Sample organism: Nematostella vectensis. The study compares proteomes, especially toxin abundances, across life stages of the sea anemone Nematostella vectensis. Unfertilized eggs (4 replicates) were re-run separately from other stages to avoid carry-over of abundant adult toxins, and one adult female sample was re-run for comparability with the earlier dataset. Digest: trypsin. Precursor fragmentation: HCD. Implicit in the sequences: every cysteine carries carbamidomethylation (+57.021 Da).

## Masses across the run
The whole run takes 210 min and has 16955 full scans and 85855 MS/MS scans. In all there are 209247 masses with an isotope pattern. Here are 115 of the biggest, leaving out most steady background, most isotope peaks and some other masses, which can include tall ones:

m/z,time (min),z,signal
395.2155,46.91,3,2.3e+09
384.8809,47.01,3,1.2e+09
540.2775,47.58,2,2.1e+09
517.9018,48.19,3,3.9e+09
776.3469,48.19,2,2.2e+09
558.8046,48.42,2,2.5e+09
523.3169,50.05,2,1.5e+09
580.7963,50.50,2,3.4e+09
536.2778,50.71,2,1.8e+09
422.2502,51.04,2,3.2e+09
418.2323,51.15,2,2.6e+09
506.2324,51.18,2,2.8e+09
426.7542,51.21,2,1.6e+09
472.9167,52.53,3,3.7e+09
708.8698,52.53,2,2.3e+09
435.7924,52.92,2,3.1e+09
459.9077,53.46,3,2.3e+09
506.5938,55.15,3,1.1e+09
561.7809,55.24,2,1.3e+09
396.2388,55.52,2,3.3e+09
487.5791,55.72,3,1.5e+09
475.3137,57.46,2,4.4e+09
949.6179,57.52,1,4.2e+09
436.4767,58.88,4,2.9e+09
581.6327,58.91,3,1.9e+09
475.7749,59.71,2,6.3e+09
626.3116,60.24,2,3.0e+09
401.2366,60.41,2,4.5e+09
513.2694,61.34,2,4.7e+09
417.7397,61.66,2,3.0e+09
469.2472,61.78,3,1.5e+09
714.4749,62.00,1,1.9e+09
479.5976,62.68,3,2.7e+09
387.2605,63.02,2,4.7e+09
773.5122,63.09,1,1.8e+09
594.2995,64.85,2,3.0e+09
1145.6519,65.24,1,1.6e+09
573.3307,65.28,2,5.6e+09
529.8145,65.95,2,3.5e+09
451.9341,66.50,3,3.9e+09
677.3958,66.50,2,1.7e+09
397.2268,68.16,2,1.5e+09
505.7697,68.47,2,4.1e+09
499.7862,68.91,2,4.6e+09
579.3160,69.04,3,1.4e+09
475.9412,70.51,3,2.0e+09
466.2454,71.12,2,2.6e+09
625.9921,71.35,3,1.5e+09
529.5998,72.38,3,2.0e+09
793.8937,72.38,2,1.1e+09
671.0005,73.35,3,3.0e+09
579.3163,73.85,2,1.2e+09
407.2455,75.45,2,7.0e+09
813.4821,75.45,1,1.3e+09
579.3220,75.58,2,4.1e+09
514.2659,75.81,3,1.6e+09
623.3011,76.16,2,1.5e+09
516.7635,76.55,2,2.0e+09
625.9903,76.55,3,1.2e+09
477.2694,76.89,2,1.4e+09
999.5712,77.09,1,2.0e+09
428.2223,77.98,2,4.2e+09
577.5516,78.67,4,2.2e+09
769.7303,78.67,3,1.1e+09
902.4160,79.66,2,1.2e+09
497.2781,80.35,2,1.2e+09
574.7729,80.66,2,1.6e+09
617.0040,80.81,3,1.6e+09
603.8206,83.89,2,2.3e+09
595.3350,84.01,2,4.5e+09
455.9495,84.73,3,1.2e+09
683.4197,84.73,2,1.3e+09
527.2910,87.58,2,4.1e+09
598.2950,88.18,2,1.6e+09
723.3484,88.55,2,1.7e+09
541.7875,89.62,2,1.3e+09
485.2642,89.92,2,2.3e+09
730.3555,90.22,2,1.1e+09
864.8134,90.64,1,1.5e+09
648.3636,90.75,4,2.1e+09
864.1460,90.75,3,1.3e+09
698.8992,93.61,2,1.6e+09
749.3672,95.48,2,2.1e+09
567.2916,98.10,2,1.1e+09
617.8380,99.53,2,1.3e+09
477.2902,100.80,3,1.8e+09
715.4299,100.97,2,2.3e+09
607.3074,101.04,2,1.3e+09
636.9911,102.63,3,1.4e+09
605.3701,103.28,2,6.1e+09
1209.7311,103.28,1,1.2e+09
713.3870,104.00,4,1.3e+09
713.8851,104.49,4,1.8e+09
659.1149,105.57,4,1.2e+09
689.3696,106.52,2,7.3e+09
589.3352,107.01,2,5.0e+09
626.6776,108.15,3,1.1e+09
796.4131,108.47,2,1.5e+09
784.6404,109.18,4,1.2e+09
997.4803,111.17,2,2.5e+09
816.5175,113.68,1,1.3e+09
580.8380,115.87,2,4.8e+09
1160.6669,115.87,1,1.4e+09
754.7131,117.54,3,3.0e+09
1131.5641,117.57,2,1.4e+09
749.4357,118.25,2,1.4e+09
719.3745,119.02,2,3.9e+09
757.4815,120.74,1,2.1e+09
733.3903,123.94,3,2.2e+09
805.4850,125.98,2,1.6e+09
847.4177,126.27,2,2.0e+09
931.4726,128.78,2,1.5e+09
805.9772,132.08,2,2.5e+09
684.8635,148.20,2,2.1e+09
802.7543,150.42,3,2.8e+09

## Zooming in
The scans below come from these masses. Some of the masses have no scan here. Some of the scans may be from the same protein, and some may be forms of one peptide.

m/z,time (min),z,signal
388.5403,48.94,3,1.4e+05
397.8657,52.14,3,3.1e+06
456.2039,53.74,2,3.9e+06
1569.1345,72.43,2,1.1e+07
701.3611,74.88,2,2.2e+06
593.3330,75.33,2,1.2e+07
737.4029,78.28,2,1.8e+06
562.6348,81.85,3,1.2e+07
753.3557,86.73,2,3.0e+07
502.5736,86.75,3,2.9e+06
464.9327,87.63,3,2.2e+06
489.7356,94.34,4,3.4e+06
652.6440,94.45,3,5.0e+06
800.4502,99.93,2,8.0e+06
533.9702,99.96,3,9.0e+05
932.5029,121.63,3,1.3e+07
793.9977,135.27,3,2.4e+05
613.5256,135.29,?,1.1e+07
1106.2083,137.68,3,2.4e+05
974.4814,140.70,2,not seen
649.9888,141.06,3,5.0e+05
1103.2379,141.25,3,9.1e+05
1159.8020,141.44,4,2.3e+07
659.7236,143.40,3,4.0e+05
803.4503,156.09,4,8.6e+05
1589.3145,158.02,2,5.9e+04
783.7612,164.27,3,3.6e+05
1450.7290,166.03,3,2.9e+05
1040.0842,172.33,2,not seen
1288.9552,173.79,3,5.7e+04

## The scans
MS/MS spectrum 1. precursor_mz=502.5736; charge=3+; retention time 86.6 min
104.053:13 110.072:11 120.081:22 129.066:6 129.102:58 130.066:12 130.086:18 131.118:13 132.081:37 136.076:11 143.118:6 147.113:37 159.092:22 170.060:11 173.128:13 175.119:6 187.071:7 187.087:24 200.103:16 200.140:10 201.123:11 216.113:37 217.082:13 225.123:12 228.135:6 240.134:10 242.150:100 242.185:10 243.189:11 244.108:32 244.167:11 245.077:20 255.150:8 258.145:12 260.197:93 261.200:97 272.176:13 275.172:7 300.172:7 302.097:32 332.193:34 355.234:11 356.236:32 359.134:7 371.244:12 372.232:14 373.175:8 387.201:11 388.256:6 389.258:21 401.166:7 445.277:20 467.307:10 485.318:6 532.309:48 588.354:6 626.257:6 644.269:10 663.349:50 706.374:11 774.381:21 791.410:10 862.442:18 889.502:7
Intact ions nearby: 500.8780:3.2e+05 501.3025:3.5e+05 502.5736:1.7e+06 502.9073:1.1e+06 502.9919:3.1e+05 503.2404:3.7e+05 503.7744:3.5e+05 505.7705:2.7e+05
Fragment matches:
* 129.102 = y1-H2O
* 663.349 = y6
* 532.309 = y5
* 216.113 = a2
* 147.113 = y1
* 332.193 = y3
* 302.097 = int. DEG
* 244.108 = b2
* 159.092 = imm. W
* 774.381 = y7-NH3
* 445.277 = y4
* 130.086 = y1-NH3
* 862.442 = y8
* 104.053 = imm. M
* 258.145 = y2-NH3
* 387.201 = y7-H2O++
* 791.410 = y7
* 644.269 = b6
* 275.172 = y2
* 401.166 = int. DEGV
* 359.134 = b3
* 626.257 = b6-H2O
* 228.135 = int. GVA
Match: GWDEGVAQMSLGQK (99%)
From: peptidylprolyl isomerase (NEMVEDRAFT_v1g137650, A7SY88)

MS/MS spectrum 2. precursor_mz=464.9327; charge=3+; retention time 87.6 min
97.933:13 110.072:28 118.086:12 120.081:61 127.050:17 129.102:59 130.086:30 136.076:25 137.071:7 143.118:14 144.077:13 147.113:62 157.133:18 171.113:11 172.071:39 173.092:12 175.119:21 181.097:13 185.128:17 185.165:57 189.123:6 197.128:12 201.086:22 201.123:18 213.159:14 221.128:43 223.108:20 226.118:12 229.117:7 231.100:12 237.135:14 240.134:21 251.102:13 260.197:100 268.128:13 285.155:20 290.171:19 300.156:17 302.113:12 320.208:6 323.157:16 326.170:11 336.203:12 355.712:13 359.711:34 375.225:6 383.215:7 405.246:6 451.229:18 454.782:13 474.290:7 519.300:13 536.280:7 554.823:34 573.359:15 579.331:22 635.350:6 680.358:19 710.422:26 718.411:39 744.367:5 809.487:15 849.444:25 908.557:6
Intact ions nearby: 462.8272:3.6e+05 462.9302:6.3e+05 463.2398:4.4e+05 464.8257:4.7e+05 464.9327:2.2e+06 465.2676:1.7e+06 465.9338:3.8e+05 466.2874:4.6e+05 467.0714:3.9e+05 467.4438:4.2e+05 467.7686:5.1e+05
Fragment matches:
* 260.197 = y2
* 147.113 = y1
* 129.102 = y1-H2O
* 172.071 = b2
* 554.823 = y10++
* 130.086 = y1-NH3
* 110.072 = imm. H
* 710.422 = y6
* 285.155 = b3
* 451.229 = int. HVVD
* 300.156 = int. AEV
* 809.487 = y7
* 573.359 = y5
* 519.300 = y9++
* 144.077 = a2
* 454.782 = y8++
* 355.712 = y6++
* 268.128 = b3-NH3
* 336.203 = int. VVH
* 474.290 = y4
* 405.246 = y7++
* 908.557 = y8
* 375.225 = y3
Match: NGLAEVVHVVDLK (99%)
From: Uncharacterized protein (NEMVEDRAFT_v1g211304, A7SF37)

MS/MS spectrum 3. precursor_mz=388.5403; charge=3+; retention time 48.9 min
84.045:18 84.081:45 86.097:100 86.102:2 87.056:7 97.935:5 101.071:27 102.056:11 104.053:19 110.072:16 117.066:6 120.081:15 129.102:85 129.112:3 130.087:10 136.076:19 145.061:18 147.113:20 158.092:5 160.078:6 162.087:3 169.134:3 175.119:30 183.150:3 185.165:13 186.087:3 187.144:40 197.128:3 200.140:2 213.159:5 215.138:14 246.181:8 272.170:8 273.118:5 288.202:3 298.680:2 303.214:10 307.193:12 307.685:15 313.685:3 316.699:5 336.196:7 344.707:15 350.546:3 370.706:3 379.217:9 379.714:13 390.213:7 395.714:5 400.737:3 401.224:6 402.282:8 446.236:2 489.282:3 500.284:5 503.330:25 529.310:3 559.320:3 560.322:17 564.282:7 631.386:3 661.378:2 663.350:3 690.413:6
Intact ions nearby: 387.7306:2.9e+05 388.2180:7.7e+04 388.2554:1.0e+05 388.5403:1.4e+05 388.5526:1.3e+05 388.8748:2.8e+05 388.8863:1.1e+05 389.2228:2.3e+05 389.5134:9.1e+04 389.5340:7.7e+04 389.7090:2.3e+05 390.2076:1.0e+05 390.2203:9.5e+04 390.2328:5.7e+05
Fragment matches:
* 129.102 = y1-H2O
* 84.081 = imm. K-NH3
* 147.113 = y1
* 84.045 = imm. E-H2O
* 120.081 = imm. F
* 102.056 = imm. E
* 130.087 = y1-NH3
* 246.181 = y2
* 390.213 = b4
* 87.056 = imm. N
* 158.092 = b3-H2O++
* 489.282 = b5
Match: KFGGVNAEDVK (90%)
From: NodB homology domain-containing protein (NEMVEDRAFT_v1g140878, A7T0W4)

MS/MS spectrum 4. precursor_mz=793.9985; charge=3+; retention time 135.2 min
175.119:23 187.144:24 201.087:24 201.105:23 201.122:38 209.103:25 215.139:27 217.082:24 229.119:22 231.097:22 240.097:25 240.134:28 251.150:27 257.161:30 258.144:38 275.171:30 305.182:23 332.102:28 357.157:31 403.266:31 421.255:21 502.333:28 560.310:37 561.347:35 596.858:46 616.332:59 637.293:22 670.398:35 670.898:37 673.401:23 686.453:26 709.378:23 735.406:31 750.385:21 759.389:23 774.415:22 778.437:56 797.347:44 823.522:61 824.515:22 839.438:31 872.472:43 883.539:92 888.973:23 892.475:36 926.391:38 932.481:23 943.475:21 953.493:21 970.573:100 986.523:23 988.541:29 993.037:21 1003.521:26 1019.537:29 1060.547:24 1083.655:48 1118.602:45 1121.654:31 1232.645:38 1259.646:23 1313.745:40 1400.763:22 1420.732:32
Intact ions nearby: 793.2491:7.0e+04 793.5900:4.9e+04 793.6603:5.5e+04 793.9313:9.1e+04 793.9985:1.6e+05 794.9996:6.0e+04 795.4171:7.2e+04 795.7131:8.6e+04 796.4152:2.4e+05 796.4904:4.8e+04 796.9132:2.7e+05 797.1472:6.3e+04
Fragment matches: no assignments
Match: no reliable match

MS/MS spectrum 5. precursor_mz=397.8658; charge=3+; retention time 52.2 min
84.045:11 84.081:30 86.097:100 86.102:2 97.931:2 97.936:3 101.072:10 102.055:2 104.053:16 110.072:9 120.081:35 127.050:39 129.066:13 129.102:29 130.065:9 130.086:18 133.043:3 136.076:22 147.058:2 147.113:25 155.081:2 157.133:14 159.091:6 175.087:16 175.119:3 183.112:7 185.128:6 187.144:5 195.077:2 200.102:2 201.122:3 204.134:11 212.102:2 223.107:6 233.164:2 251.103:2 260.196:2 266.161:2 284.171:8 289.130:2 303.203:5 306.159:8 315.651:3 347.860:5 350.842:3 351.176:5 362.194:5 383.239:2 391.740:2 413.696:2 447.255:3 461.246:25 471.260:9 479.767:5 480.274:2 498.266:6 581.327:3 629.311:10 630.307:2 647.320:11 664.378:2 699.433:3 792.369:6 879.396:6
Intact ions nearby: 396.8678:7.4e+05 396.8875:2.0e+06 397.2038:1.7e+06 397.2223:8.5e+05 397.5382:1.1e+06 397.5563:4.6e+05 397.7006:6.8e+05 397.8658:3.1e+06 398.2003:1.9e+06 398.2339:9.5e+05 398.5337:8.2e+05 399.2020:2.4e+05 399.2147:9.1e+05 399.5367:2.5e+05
Fragment matches:
* 86.097 = imm. L/I
* 84.081 = imm. K-NH3
* 129.102 = y1-H2O
* 147.113 = y1
* 136.076 = imm. Y
* 130.086 = y1-NH3
* 104.053 = imm. M
* 157.133 = a2
* 129.066 = int. AG
* 101.072 = int. AG-CO
* 629.311 = y5
* 110.072 = imm. H
* 284.171 = y2
* 185.128 = b2
* 498.266 = y4
* 223.107 = int. SY-CO
* 792.369 = y6
* 879.396 = y7
* 251.103 = int. SY
* 200.102 = int. AGA
* 266.161 = y2-H2O
* 383.239 = y3
Match: LAGASYMDVHK (99%)
From: Probable imidazolonepropionase (amdhd1, A7RX26)

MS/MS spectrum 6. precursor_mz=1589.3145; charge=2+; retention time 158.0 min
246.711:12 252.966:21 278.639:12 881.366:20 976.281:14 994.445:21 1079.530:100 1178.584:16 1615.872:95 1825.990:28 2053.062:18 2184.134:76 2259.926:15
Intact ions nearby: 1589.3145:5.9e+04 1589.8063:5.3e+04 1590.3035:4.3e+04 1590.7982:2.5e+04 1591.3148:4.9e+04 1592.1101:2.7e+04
Fragment matches:
* 1079.530 = y10
* 1615.872 = y15
* 2184.134 = y20
* 1825.990 = y17
* 994.445 = b9
* 881.366 = b8
* 1178.584 = y11
Match: YGITDEMALPFNPIPIINVPGYGDLCAVK (60%)
From: leucine--tRNA ligase (NEMVEDRAFT_v1g107058, A7S766), if the peptide is right

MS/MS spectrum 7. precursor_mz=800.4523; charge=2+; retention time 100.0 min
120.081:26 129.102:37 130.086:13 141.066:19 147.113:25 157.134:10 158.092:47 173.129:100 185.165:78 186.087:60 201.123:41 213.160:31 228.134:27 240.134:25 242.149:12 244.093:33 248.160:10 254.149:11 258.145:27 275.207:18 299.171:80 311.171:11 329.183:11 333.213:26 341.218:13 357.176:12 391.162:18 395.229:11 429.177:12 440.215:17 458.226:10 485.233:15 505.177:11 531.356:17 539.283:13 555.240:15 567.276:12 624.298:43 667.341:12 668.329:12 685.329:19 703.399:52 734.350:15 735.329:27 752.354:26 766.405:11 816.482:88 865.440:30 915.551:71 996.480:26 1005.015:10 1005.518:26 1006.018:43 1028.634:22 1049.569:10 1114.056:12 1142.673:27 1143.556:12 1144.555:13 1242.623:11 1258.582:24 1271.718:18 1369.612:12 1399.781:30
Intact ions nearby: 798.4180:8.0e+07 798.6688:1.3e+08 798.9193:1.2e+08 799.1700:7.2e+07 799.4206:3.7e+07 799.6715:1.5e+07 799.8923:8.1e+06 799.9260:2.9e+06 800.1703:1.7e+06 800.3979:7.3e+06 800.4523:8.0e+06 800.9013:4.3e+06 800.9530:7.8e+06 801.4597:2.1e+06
Fragment matches:
* 173.129 = a2
* 816.482 = y8
* 185.165 = int. LV-CO
* 915.551 = y9
* 703.399 = y7
* 201.123 = b2
* 129.102 = y1-H2O
* 244.093 = int. EN
* 213.160 = int. LV
* 1399.781 = y14
* 228.134 = int. NL
* 258.145 = b3
* 1142.673 = y11
* 333.213 = y3
* 147.113 = y1
* 240.134 = b3-H2O
* 1028.634 = y10
* 1271.718 = y12
* 440.215 = b5-H2O
* 531.356 = y5
* 555.240 = b6-NH3
* 130.086 = y1-NH3
* 668.329 = b7-NH3
* 357.176 = int. ENL
* 667.341 = b7-H2O
* 766.405 = b8-H2O
* 311.171 = b4-H2O
* 329.183 = b4
* 458.226 = b5
Match: TVGAENLVIGDVVSVK (99%)
From: Sodium/potassium-transporting ATPase subunit alpha (NEMVEDRAFT_v1g186331, A7S6M1)

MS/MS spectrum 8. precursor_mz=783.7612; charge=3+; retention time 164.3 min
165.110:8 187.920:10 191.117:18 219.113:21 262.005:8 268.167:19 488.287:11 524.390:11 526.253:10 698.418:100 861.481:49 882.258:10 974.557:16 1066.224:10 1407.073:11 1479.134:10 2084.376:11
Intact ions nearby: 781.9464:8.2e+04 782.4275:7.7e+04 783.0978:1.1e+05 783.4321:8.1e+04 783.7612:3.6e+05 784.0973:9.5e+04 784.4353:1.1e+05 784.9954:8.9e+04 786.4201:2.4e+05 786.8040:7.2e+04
Fragment matches:
* 698.418 = y6
* 861.481 = y7
* 219.113 = b2
* 268.167 = int. LPG
* 191.117 = a2
* 974.557 = y8
* 488.287 = y4
Match: AFLPGIISLSMDQLYPILAER picked at isotope +2 (85%); alternatively AFLPGIISLSMDQ[Deamidated]LYPILAER picked at isotope +1 (5%)
Either deamidation, or the instrument picked a heavier isotope.
From: Importin N-terminal domain-containing protein (NEMVEDRAFT_v1g205085, A7S0X1)

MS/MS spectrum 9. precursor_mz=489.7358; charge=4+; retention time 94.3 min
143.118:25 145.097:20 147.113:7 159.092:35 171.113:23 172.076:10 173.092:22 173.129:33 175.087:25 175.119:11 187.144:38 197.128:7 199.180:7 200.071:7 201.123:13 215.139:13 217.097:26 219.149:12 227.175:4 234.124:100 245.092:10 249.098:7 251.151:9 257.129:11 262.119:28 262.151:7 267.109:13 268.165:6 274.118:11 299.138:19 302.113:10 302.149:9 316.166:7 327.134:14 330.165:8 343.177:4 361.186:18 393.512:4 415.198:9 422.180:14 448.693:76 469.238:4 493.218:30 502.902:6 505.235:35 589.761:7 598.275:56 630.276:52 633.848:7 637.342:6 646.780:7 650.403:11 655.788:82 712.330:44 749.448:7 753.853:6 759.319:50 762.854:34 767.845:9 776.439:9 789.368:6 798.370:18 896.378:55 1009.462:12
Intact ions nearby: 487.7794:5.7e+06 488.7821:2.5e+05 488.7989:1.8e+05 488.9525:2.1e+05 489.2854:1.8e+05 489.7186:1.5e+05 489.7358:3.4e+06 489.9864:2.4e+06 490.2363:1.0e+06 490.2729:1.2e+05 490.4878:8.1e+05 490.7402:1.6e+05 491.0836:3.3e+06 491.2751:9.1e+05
Fragment matches:
* 234.124 = a2
* 655.788 = y10++
* 448.693 = y7++
* 598.275 = y9++
* 896.378 = y7
* 630.276 = y5
* 759.319 = y6
* 712.330 = y11++
* 187.144 = int. TL-CO
* 159.092 = imm. W
* 505.235 = y8++
* 762.854 = y12++
* 493.218 = y4
* 262.119 = b2
* 143.118 = int. VA-CO
* 171.113 = int. VA
* 173.092 = int. AT
* 145.097 = int. AT-CO
* 798.370 = y13++
* 361.186 = b3
* 422.180 = y3
* 267.109 = int. HE
* 215.139 = int. TL
* 1009.462 = y8
* 274.118 = int. DW-CO
* 175.119 = y1
* 245.092 = b2-NH3
* 302.113 = int. DW
* 251.151 = int. LH
* 415.198 = b4-NH3
* 330.165 = int. TLD
* 249.098 = int. HE-H2O
* 589.761 = y9-NH3++
* 646.780 = y10-H2O++
* 262.151 = y2
* 197.128 = int. TL-H2O
* 753.853 = y12-H2O++
* 789.368 = y13-H2O++
* 343.177 = b3-H2O
Match: NFVATLDWLHEHACSR (99%)
From: leucine--tRNA ligase (NEMVEDRAFT_v1g107058, A7S766)

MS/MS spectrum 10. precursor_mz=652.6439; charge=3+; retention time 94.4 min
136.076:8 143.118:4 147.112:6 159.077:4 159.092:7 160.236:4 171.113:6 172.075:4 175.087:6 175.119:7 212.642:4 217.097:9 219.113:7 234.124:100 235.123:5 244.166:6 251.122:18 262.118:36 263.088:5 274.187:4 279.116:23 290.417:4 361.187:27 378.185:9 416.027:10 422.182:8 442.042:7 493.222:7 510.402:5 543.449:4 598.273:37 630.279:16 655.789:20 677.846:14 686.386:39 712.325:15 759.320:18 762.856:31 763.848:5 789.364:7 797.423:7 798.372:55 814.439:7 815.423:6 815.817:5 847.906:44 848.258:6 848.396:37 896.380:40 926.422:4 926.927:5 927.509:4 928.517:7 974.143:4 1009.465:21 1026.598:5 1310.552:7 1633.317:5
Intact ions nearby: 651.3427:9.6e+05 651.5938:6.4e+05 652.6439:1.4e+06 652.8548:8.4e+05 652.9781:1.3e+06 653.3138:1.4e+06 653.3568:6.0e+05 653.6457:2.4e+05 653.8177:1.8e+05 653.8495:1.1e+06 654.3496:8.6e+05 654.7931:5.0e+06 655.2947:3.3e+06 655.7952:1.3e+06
The same neutral mass as scan 9, at another charge and at about the same time. The peaks in common include that scan's y6, y7, y8, y9++, y10++, y11++, y12++ and y13++.
Fragment matches:
* 234.124 = a2
* 798.372 = y13++
* 896.380 = y7
* 598.273 = y9++
* 262.118 = b2
* 762.856 = y12++
* 361.187 = b3
* 1009.465 = y8
* 655.789 = y10++
* 759.320 = y6
* 630.279 = y5
* 712.325 = y11++
* 422.182 = y3
* 159.092 = imm. W
* 789.364 = y13-H2O++
* 175.119 = y1
* 493.222 = y4
* 171.113 = int. VA
* 143.118 = int. VA-CO
Match: NFVATLDWLHEHACSR (99%)
From: leucine--tRNA ligase (NEMVEDRAFT_v1g107058, A7S766)
Another precursor seems to contribute: MFVLQPVTDVR/2 at m/z 652.86, with y2 274.187, b2 279.116, b3 378.185, y6 686.386, y7 814.439, y9 1026.598

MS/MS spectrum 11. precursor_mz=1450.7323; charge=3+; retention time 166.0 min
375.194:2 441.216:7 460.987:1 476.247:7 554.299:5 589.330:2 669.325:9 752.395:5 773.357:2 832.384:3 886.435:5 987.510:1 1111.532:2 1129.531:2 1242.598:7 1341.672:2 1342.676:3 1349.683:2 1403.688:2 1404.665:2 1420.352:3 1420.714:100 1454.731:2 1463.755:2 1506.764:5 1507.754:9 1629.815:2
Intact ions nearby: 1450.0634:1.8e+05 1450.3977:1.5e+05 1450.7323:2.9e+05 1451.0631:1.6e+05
Fragment matches: no assignments
Match: unidentified

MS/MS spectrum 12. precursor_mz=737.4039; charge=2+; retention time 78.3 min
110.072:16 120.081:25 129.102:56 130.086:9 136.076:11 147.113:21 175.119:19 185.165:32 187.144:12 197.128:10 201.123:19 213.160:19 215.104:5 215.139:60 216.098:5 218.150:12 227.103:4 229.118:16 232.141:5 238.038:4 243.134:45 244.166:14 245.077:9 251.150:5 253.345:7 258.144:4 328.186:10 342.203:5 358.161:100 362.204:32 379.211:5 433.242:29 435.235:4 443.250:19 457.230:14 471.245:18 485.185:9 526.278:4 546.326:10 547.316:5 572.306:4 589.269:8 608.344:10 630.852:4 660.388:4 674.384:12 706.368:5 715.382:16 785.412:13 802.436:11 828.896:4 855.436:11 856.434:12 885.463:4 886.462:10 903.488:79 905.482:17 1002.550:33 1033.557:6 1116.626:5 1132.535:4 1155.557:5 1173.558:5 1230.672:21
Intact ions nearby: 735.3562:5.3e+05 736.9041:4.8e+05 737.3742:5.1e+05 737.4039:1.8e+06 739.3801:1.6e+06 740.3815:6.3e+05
Fragment matches:
* 358.161 = b3
* 903.488 = y8
* 215.139 = a2
* 129.102 = y1-H2O
* 243.134 = b2
* 1002.550 = y9
* 362.204 = y3
* 185.165 = int. LV-CO
* 433.242 = y4
* 147.113 = y1
* 1230.672 = y11
* 213.160 = int. LV
* 201.123 = int. VT
* 443.250 = a4
* 471.245 = b4
* 229.118 = int. DL
* 457.230 = int. EDLV
* 785.412 = y7-NH3
* 674.384 = y6
* 802.436 = y7
* 886.462 = y8-NH3
* 328.186 = int. DLV
* 546.326 = y5
* 245.077 = int. ED
* 130.086 = y1-NH3
* 216.098 = int. SQ
* 258.144 = y2-NH3
Match: LEDLVTQQLASQK picked at isotope +1 (99%)
From: Uncharacterized protein (NEMVEDRAFT_v1g211304, A7SF37)

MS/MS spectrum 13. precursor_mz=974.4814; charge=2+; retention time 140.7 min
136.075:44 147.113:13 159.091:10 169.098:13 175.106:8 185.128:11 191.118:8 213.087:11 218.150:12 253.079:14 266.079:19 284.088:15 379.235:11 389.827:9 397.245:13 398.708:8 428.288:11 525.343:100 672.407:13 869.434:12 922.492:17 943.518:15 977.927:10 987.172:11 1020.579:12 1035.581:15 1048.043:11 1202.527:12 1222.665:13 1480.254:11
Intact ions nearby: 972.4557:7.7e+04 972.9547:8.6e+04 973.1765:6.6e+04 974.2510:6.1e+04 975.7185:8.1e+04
Fragment matches:
* 525.343 = y5
* 136.075 = imm. Y
* 922.492 = y8
* 1035.581 = y9
* 147.113 = y1
* 672.407 = y6
* 218.150 = y2
* 428.288 = y4
* 185.128 = int. LA
* 379.235 = int. PPLA
* 159.091 = imm. W
* 191.118 = a2
Match: FAETDYWLSYFPPLAK (90%)
From: leucine--tRNA ligase (NEMVEDRAFT_v1g107058, A7S766)

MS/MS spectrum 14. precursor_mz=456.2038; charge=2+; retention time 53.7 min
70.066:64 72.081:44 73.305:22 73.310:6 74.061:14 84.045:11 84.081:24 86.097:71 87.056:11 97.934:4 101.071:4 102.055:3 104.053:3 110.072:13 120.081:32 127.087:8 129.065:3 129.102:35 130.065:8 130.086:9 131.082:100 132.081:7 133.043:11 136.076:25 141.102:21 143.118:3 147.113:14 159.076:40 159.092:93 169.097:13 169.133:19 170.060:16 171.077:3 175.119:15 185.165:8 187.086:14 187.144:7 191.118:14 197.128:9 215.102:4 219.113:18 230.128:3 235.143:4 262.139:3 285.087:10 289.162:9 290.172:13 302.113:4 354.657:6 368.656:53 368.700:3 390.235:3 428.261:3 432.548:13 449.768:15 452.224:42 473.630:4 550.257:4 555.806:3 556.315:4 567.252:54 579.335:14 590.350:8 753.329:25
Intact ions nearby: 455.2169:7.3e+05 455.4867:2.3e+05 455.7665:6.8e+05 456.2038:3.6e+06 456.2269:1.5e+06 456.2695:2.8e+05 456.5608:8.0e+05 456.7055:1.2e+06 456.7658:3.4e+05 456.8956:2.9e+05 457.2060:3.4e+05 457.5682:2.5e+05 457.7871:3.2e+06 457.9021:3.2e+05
Fragment matches:
* 131.082 = a2
* 159.092 = imm. W
* 567.252 = y4
* 368.656 = y5-NH3++
* 452.224 = y3
* 159.076 = b2
* 753.329 = y5
* 136.076 = imm. Y
* 175.119 = y1
* 87.056 = imm. N
* 289.162 = y2
Match: SAWDYNR (99%)
From: Phospholipase A2-like central domain-containing protein (NEMVEDRAFT_v1g148607, A7T773)

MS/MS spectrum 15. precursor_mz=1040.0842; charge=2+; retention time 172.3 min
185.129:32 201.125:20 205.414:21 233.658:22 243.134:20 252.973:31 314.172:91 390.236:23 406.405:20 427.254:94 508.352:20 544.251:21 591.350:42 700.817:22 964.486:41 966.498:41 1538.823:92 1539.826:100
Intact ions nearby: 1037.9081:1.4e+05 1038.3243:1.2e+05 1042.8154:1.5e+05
Fragment matches:
* 1539.826 = y14 iso1
* 427.254 = b4
* 1538.823 = y14
* 314.172 = b3
* 591.350 = y5
* 185.129 = b2
* 243.134 = int. EL
Match: LAELLPAEAFTALFPLFSK picked at isotope +1 (90%)
From: Importin N-terminal domain-containing protein (NEMVEDRAFT_v1g205085, A7S0X1)

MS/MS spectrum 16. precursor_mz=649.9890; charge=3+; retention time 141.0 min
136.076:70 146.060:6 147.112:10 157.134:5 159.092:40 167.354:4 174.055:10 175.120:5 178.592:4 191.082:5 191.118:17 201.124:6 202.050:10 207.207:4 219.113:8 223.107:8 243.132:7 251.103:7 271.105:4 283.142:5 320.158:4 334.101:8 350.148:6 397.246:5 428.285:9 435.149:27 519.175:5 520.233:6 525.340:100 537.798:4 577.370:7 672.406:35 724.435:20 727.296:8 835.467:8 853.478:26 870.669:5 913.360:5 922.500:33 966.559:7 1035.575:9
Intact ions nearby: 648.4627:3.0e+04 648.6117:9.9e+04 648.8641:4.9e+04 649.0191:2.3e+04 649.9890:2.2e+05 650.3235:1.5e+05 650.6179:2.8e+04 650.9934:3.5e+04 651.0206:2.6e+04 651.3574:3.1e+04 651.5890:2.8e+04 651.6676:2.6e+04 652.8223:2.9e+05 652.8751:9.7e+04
The same neutral mass as scan 13, at another charge and at about the same time. Shared peaks include scan 13's y1, y4, y5, y6, y8 and y9.
Fragment matches:
* 525.340 = y5
* 136.076 = imm. Y
* 159.092 = imm. W
* 672.406 = y6
* 922.500 = y8
* 191.118 = a2
* 147.112 = y1
* 428.285 = y4
* 1035.575 = y9
* 223.107 = int. SY-CO
* 727.296 = b6
* 835.467 = y7
* 219.113 = b2
* 251.103 = int. SY
* 201.124 = y2-NH3
* 350.148 = int. YW
* 913.360 = b7
* 320.158 = a3
Match: FAETDYWLSYFPPLAK (99%)
From: leucine--tRNA ligase (NEMVEDRAFT_v1g107058, A7S766)

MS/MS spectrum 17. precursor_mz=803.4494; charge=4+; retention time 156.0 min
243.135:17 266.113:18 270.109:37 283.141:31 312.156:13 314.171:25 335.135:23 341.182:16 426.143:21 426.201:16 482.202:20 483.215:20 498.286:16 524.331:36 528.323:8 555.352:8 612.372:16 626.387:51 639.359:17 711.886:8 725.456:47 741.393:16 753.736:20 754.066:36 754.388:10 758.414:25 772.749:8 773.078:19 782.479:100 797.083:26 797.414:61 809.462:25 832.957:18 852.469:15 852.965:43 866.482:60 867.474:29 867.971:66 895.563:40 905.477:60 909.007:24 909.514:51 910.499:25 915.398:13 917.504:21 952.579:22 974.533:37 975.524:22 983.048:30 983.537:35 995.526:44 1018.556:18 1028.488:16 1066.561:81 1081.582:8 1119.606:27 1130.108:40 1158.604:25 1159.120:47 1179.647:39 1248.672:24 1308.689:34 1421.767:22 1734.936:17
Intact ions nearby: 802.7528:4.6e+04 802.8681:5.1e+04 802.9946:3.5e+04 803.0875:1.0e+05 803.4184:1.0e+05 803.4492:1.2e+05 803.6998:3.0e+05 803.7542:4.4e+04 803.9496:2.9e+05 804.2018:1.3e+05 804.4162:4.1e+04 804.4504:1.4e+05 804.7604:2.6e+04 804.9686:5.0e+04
Fragment matches:
* 782.479 = b8
* 1066.561 = y10
* 867.971 = y16++
* 866.482 = y8
* 909.514 = y17-NH3++ iso1
* 626.387 = b6
* 725.456 = b7
* 995.526 = y9
* 1130.108 = y21++
* 895.563 = b9
* 1179.647 = y11
* 974.533 = y18++
* 270.109 = int. GPD
* 754.066 = y21+++ iso1
* 524.331 = y4
* 1308.689 = y12
* 1158.604 = y22++
* 314.171 = int. VDV
* 809.462 = y7
* 909.007 = y17-NH3++
* 952.579 = b10
* 1421.767 = y13
* 917.504 = y17++
* 753.736 = y21+++
* 773.078 = y22+++ iso1
* 639.359 = y5
* 243.135 = int. EL
* 1734.936 = y16
* 312.156 = int. PDV
* 772.749 = y22+++
* 555.352 = b5
* 1081.582 = y20++
Match: KVDVIAVGIGPDVNVAELLEIAEGGLDHVIR (75%)

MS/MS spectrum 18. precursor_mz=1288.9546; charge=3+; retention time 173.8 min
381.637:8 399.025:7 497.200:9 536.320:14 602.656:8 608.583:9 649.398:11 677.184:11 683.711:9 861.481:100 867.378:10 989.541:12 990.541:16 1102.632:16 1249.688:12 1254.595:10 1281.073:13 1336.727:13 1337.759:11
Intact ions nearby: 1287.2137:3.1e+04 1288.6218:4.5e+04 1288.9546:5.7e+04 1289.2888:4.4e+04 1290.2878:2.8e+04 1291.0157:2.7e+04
Fragment matches:
* 861.481 = y7
* 1102.632 = y9
* 990.541 = y8 iso1
* 536.320 = y4
* 1336.727 = y11
* 1249.688 = y10
* 989.541 = y8
* 649.398 = y5
Match: MSAGEEQVENQSQFVSMLQAFGQSFLQPDITIFR picked at isotope +2 (55%)
From: Importin N-terminal domain-containing protein (NEMVEDRAFT_v1g205085, A7S0X1), if the peptide is right

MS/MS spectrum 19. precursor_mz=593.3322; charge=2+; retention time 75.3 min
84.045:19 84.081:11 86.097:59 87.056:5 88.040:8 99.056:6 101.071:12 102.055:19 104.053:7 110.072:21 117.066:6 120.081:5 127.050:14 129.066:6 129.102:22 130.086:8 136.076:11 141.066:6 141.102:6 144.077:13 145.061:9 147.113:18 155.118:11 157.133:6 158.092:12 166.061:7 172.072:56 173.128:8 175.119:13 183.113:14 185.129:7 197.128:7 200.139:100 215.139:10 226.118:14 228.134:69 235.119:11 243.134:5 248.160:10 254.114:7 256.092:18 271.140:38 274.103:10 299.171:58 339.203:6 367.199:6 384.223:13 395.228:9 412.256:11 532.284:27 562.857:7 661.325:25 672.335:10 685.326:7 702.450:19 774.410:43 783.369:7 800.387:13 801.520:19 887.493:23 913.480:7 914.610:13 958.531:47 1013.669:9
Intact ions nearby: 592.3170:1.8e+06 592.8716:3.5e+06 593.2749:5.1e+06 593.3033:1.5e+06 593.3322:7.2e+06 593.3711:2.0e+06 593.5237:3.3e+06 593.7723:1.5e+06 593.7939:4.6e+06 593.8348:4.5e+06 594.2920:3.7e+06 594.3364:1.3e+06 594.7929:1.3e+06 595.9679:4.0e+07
Fragment matches:
* 200.139 = a2
* 228.134 = b2
* 86.097 = imm. L/I
* 299.171 = b3
* 958.531 = y9
* 774.410 = y7
* 532.284 = y5
* 661.325 = y6
* 887.493 = y8
* 102.055 = imm. E
* 84.045 = imm. E-H2O
* 256.092 = int. EGS-H2O
* 127.050 = int. GS-H2O
* 175.119 = y1
* 158.092 = y1-NH3
* 412.256 = b4
* 274.103 = int. EGS
* 215.139 = int. LE-CO
* 145.061 = int. GS
* 395.228 = b4-NH3
* 185.129 = int. IA
* 157.133 = int. IA-CO
* 117.066 = int. GS-CO
* 87.056 = a1
* 243.134 = int. LE
Match: NIAILEGSVNR (99%)
From: Probable imidazolonepropionase (amdhd1, A7RX26)

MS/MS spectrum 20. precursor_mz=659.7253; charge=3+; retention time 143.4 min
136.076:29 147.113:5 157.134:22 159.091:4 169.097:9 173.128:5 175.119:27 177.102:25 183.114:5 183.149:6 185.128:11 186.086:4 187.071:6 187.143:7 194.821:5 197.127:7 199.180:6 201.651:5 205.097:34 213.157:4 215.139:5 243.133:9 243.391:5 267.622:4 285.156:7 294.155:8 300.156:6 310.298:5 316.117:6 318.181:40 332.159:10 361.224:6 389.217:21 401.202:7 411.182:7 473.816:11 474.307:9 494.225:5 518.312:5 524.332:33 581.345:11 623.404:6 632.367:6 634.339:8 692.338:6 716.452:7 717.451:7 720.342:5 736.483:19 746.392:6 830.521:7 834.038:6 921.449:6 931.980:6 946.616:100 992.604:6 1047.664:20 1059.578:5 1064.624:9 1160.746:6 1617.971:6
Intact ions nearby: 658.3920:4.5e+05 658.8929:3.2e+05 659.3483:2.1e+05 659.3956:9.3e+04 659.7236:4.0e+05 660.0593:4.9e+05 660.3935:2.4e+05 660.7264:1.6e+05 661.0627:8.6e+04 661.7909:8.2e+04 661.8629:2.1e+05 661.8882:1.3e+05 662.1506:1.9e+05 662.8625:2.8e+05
Fragment matches:
* 946.616 = y8
* 318.181 = b3
* 205.097 = b2
* 524.332 = y4
* 175.119 = y1
* 177.102 = a2
* 157.134 = int. LA-CO
* 389.217 = b4
* 1047.664 = y9
* 736.483 = y6
* 473.816 = y8++
* 185.128 = int. LA
* 243.133 = int. LE
* 187.143 = int. LT-CO
* 401.202 = int. GELT
* 197.127 = int. LT-H2O
* 623.404 = y5
* 300.156 = int. LEG
* 1160.746 = y10
* 187.071 = int. EG
* 361.224 = a4
* 215.139 = int. LT
Match: GFLALEGELTPILVHLVR (99%)
From: Inositol hexakisphosphate and diphosphoinositol-pentakisphosphate kinase (NEMVEDRAFT_v1g20017, A7SIX9)

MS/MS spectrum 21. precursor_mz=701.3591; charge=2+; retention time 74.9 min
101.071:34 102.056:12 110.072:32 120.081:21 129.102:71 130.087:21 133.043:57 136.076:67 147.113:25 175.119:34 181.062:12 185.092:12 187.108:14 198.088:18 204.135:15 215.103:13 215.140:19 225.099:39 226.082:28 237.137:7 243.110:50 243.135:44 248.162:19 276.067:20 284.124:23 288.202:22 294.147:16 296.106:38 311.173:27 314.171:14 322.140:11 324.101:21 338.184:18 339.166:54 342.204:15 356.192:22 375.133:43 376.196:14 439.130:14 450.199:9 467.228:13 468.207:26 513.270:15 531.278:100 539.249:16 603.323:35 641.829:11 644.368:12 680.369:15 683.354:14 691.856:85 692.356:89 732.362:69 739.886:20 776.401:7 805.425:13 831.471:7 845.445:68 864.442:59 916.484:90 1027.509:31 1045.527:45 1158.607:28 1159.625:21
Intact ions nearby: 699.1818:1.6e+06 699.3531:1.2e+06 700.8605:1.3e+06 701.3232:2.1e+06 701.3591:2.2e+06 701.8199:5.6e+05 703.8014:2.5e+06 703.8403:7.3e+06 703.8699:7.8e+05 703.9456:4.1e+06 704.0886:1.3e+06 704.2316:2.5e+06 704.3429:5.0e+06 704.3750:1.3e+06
Fragment matches:
* 916.484 = y8
* 692.356 = parent-H2O++ iso1
* 691.856 = parent-H2O++
* 732.362 = y6
* 845.445 = y7
* 339.166 = b3-NH3
* 243.110 = b2
* 1045.527 = y9
* 243.135 = int. LE
* 225.099 = b2-H2O
* 603.323 = y5
* 175.119 = y1
* 101.071 = a1
* 1027.509 = y9-H2O
* 1158.607 = y10
* 226.082 = b2-NH3
* 468.207 = b4-NH3
* 356.192 = b3
* 215.140 = int. LE-CO
* 338.184 = b3-H2O
* 539.249 = b5-NH3
* 376.196 = y3
* 314.171 = int. LEA
* 467.228 = b4-H2O
* 102.056 = imm. E
Match: QNLEALENLNSR picked at isotope +1 (99%)
From: Importin N-terminal domain-containing protein (NEMVEDRAFT_v1g205085, A7S0X1)

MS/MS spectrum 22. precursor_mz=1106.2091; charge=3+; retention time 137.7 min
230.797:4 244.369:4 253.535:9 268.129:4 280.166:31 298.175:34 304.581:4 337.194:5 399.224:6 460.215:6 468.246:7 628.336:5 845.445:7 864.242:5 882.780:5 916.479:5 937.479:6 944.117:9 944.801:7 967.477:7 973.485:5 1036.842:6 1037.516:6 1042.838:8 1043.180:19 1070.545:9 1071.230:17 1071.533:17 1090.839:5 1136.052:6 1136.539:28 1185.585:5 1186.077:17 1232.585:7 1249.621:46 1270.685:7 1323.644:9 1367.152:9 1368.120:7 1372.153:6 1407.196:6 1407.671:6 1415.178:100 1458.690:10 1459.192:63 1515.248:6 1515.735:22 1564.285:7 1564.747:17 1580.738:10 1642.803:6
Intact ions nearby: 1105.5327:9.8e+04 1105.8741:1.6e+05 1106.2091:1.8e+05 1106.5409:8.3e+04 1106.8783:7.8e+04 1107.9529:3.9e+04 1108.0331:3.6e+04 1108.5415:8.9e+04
Fragment matches:
* 1415.178 = y23++
* 1459.192 = y24++ iso1
* 1249.621 = y10
* 298.175 = int. SPL
* 280.166 = int. SPL-H2O
* 1186.077 = y19++ iso1
* 1071.533 = y17++
* 1458.690 = y24++
* 967.477 = b17-NH3++
* 468.246 = b5-H2O
* 1232.585 = y10-NH3
* 1515.248 = y25++
* 399.224 = b4
* 1136.052 = y18++
* 1185.585 = y19++
* 268.129 = b3-H2O
Match: TSPLSPSFQVETFFRPEDQPFSIMEIER picked at isotope +2 (70%); alternatively TSPLSPSFQ[Deamidated]VETFFRPEDQPFSIMEIER picked at isotope +1 (15%)
Either deamidation, or the instrument picked a heavier isotope.
From: Uncharacterized protein (NEMVEDRAFT_v1g211304, A7SF37)

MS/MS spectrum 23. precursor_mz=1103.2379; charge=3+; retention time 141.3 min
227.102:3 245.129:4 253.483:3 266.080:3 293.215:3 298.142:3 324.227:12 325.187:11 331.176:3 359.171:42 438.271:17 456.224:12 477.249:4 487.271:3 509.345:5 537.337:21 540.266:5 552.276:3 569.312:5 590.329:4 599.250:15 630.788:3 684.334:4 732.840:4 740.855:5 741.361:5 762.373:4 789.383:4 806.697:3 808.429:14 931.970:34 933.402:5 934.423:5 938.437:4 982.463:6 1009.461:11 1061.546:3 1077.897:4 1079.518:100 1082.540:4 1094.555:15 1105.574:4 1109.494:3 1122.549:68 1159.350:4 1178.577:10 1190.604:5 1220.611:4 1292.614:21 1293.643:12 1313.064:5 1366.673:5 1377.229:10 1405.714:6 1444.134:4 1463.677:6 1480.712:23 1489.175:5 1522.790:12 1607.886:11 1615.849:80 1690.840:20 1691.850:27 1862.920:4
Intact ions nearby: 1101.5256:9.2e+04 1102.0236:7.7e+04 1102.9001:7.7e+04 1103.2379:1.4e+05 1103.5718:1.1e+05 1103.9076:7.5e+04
Fragment matches:
* 1079.518 = y10
* 1615.849 = y15
* 1122.549 = b10
* 359.171 = int. PFN
* 1691.850 = b15 iso1
* 1480.712 = b13
* 1292.614 = y12
* 537.337 = int. PIINV
* 1690.840 = b15
* 438.271 = int. PIIN
* 1094.555 = a10
* 808.429 = y15++
* 324.227 = int. IPI
* 456.224 = int. PFNP
* 1009.461 = b9
* 325.187 = int. NPI
* 1178.577 = y11
* 1405.714 = y13
* 982.463 = y9
* 1463.677 = b13-NH3
* 540.266 = y10++
* 1366.673 = b12
* 741.361 = b13++ iso1
* 740.855 = b13++
* 569.312 = int. PFNPI
* 789.383 = b14++
* 477.249 = y4
* 938.437 = b8
* 245.129 = int. PF
* 590.329 = y5
* 762.373 = y7
* 1105.574 = b20-NH3++
* 331.176 = b3-H2O
Match: KYGITDEMALPFNPIPIINVPGYGDLCAVK picked at isotope +2 (99%)
From: leucine--tRNA ligase (NEMVEDRAFT_v1g107058, A7S766)

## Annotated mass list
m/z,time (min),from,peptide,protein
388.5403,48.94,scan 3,KFGGVNAEDVK,NodB homology domain-containing protein (A7T0W4)
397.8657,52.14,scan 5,LAGASYMDVHK,amdhd1
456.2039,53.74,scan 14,SAWDYNR,Phospholipase A2-like central domain-containing protein (A7T773)
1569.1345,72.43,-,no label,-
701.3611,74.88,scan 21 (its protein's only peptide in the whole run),QNLEALENLNSR picked at isotope +1,Importin N-terminal domain-containing protein (A7S0X1) (rests on one peptide)
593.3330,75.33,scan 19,NIAILEGSVNR,amdhd1
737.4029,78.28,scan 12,LEDLVTQQLASQK picked at isotope +1,Uncharacterized protein (A7SF37)
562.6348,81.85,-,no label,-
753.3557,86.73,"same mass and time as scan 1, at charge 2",GWDEGVAQMSLGQK,peptidylprolyl isomerase (A7SY88)
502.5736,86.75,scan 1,GWDEGVAQMSLGQK,peptidylprolyl isomerase (A7SY88)
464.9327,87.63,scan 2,NGLAEVVHVVDLK,Uncharacterized protein (A7SF37)
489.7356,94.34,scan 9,NFVATLDWLHEHACSR,leucine--tRNA ligase (A7S766)
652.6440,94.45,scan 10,NFVATLDWLHEHACSR,leucine--tRNA ligase (A7S766)
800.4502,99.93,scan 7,TVGAENLVIGDVVSVK,Sodium/potassium-transporting ATPase subunit alpha (A7S6M1)
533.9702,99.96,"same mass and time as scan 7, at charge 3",TVGAENLVIGDVVSVK,Sodium/potassium-transporting ATPase subunit alpha (A7S6M1)
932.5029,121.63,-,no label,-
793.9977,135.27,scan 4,no label,-
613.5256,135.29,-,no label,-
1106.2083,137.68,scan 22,TSPLSPSFQVETFFRPEDQPFSIMEIER picked at isotope +2 (uncertain),Uncharacterized protein (A7SF37)
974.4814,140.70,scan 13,FAETDYWLSYFPPLAK,leucine--tRNA ligase (A7S766)
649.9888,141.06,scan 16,FAETDYWLSYFPPLAK,leucine--tRNA ligase (A7S766)
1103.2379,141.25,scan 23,KYGITDEMALPFNPIPIINVPGYGDLCAVK picked at isotope +2,leucine--tRNA ligase (A7S766)
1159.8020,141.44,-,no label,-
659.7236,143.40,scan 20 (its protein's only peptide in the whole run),GFLALEGELTPILVHLVR,Inositol hexakisphosphate and diphosphoinositol-pentakisphosphate kinase (A7SIX9) (rests on one peptide)
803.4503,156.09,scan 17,KVDVIAVGIGPDVNVAELLEIAEGGLDHVIR (uncertain),-
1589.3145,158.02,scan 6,YGITDEMALPFNPIPIINVPGYGDLCAVK (uncertain),"leucine--tRNA ligase (A7S766), if the peptide is right"
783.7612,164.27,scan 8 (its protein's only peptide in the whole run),AFLPGIISLSMDQLYPILAER picked at isotope +2,Importin N-terminal domain-containing protein (A7S0X1) (rests on one peptide)
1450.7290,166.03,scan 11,no label,-
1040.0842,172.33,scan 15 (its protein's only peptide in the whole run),LAELLPAEAFTALFPLFSK picked at isotope +1,Importin N-terminal domain-containing protein (A7S0X1) (rests on one peptide)
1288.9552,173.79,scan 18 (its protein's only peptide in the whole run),MSAGEEQVENQSQFVSMLQAFGQSFLQPDITIFR picked at isotope +2 (uncertain),"Importin N-terminal domain-containing protein (A7S0X1), if the peptide is right (rests on one peptide)"

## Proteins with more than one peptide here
- Scans 2, 12 and 22: 3 peptides of Uncharacterized protein (NEMVEDRAFT_v1g211304, A7SF37). These scans cover residues 2607-2634, 2800-2812 and 2886-2898 of its 3258 residues.
- Scans 5 and 19: 2 peptides of Probable imidazolonepropionase (amdhd1, A7RX26). These scans cover residues 30-40 and 106-116 of its 429 residues.
- Scans 8, 15 and 21: 3 peptides of Importin N-terminal domain-containing protein (NEMVEDRAFT_v1g205085, A7S0X1). These scans cover residues 482-500, 896-916 and 983-994 of its 1110 residues. Scan 18 may belong here too.
- Scans 9, 10, 13, 16 and 23: 3 peptides of leucine--tRNA ligase (NEMVEDRAFT_v1g107058, A7S766). These scans cover residues 32-47, 288-317 and 433-448 of its 529 residues. Scan 6 may belong here too.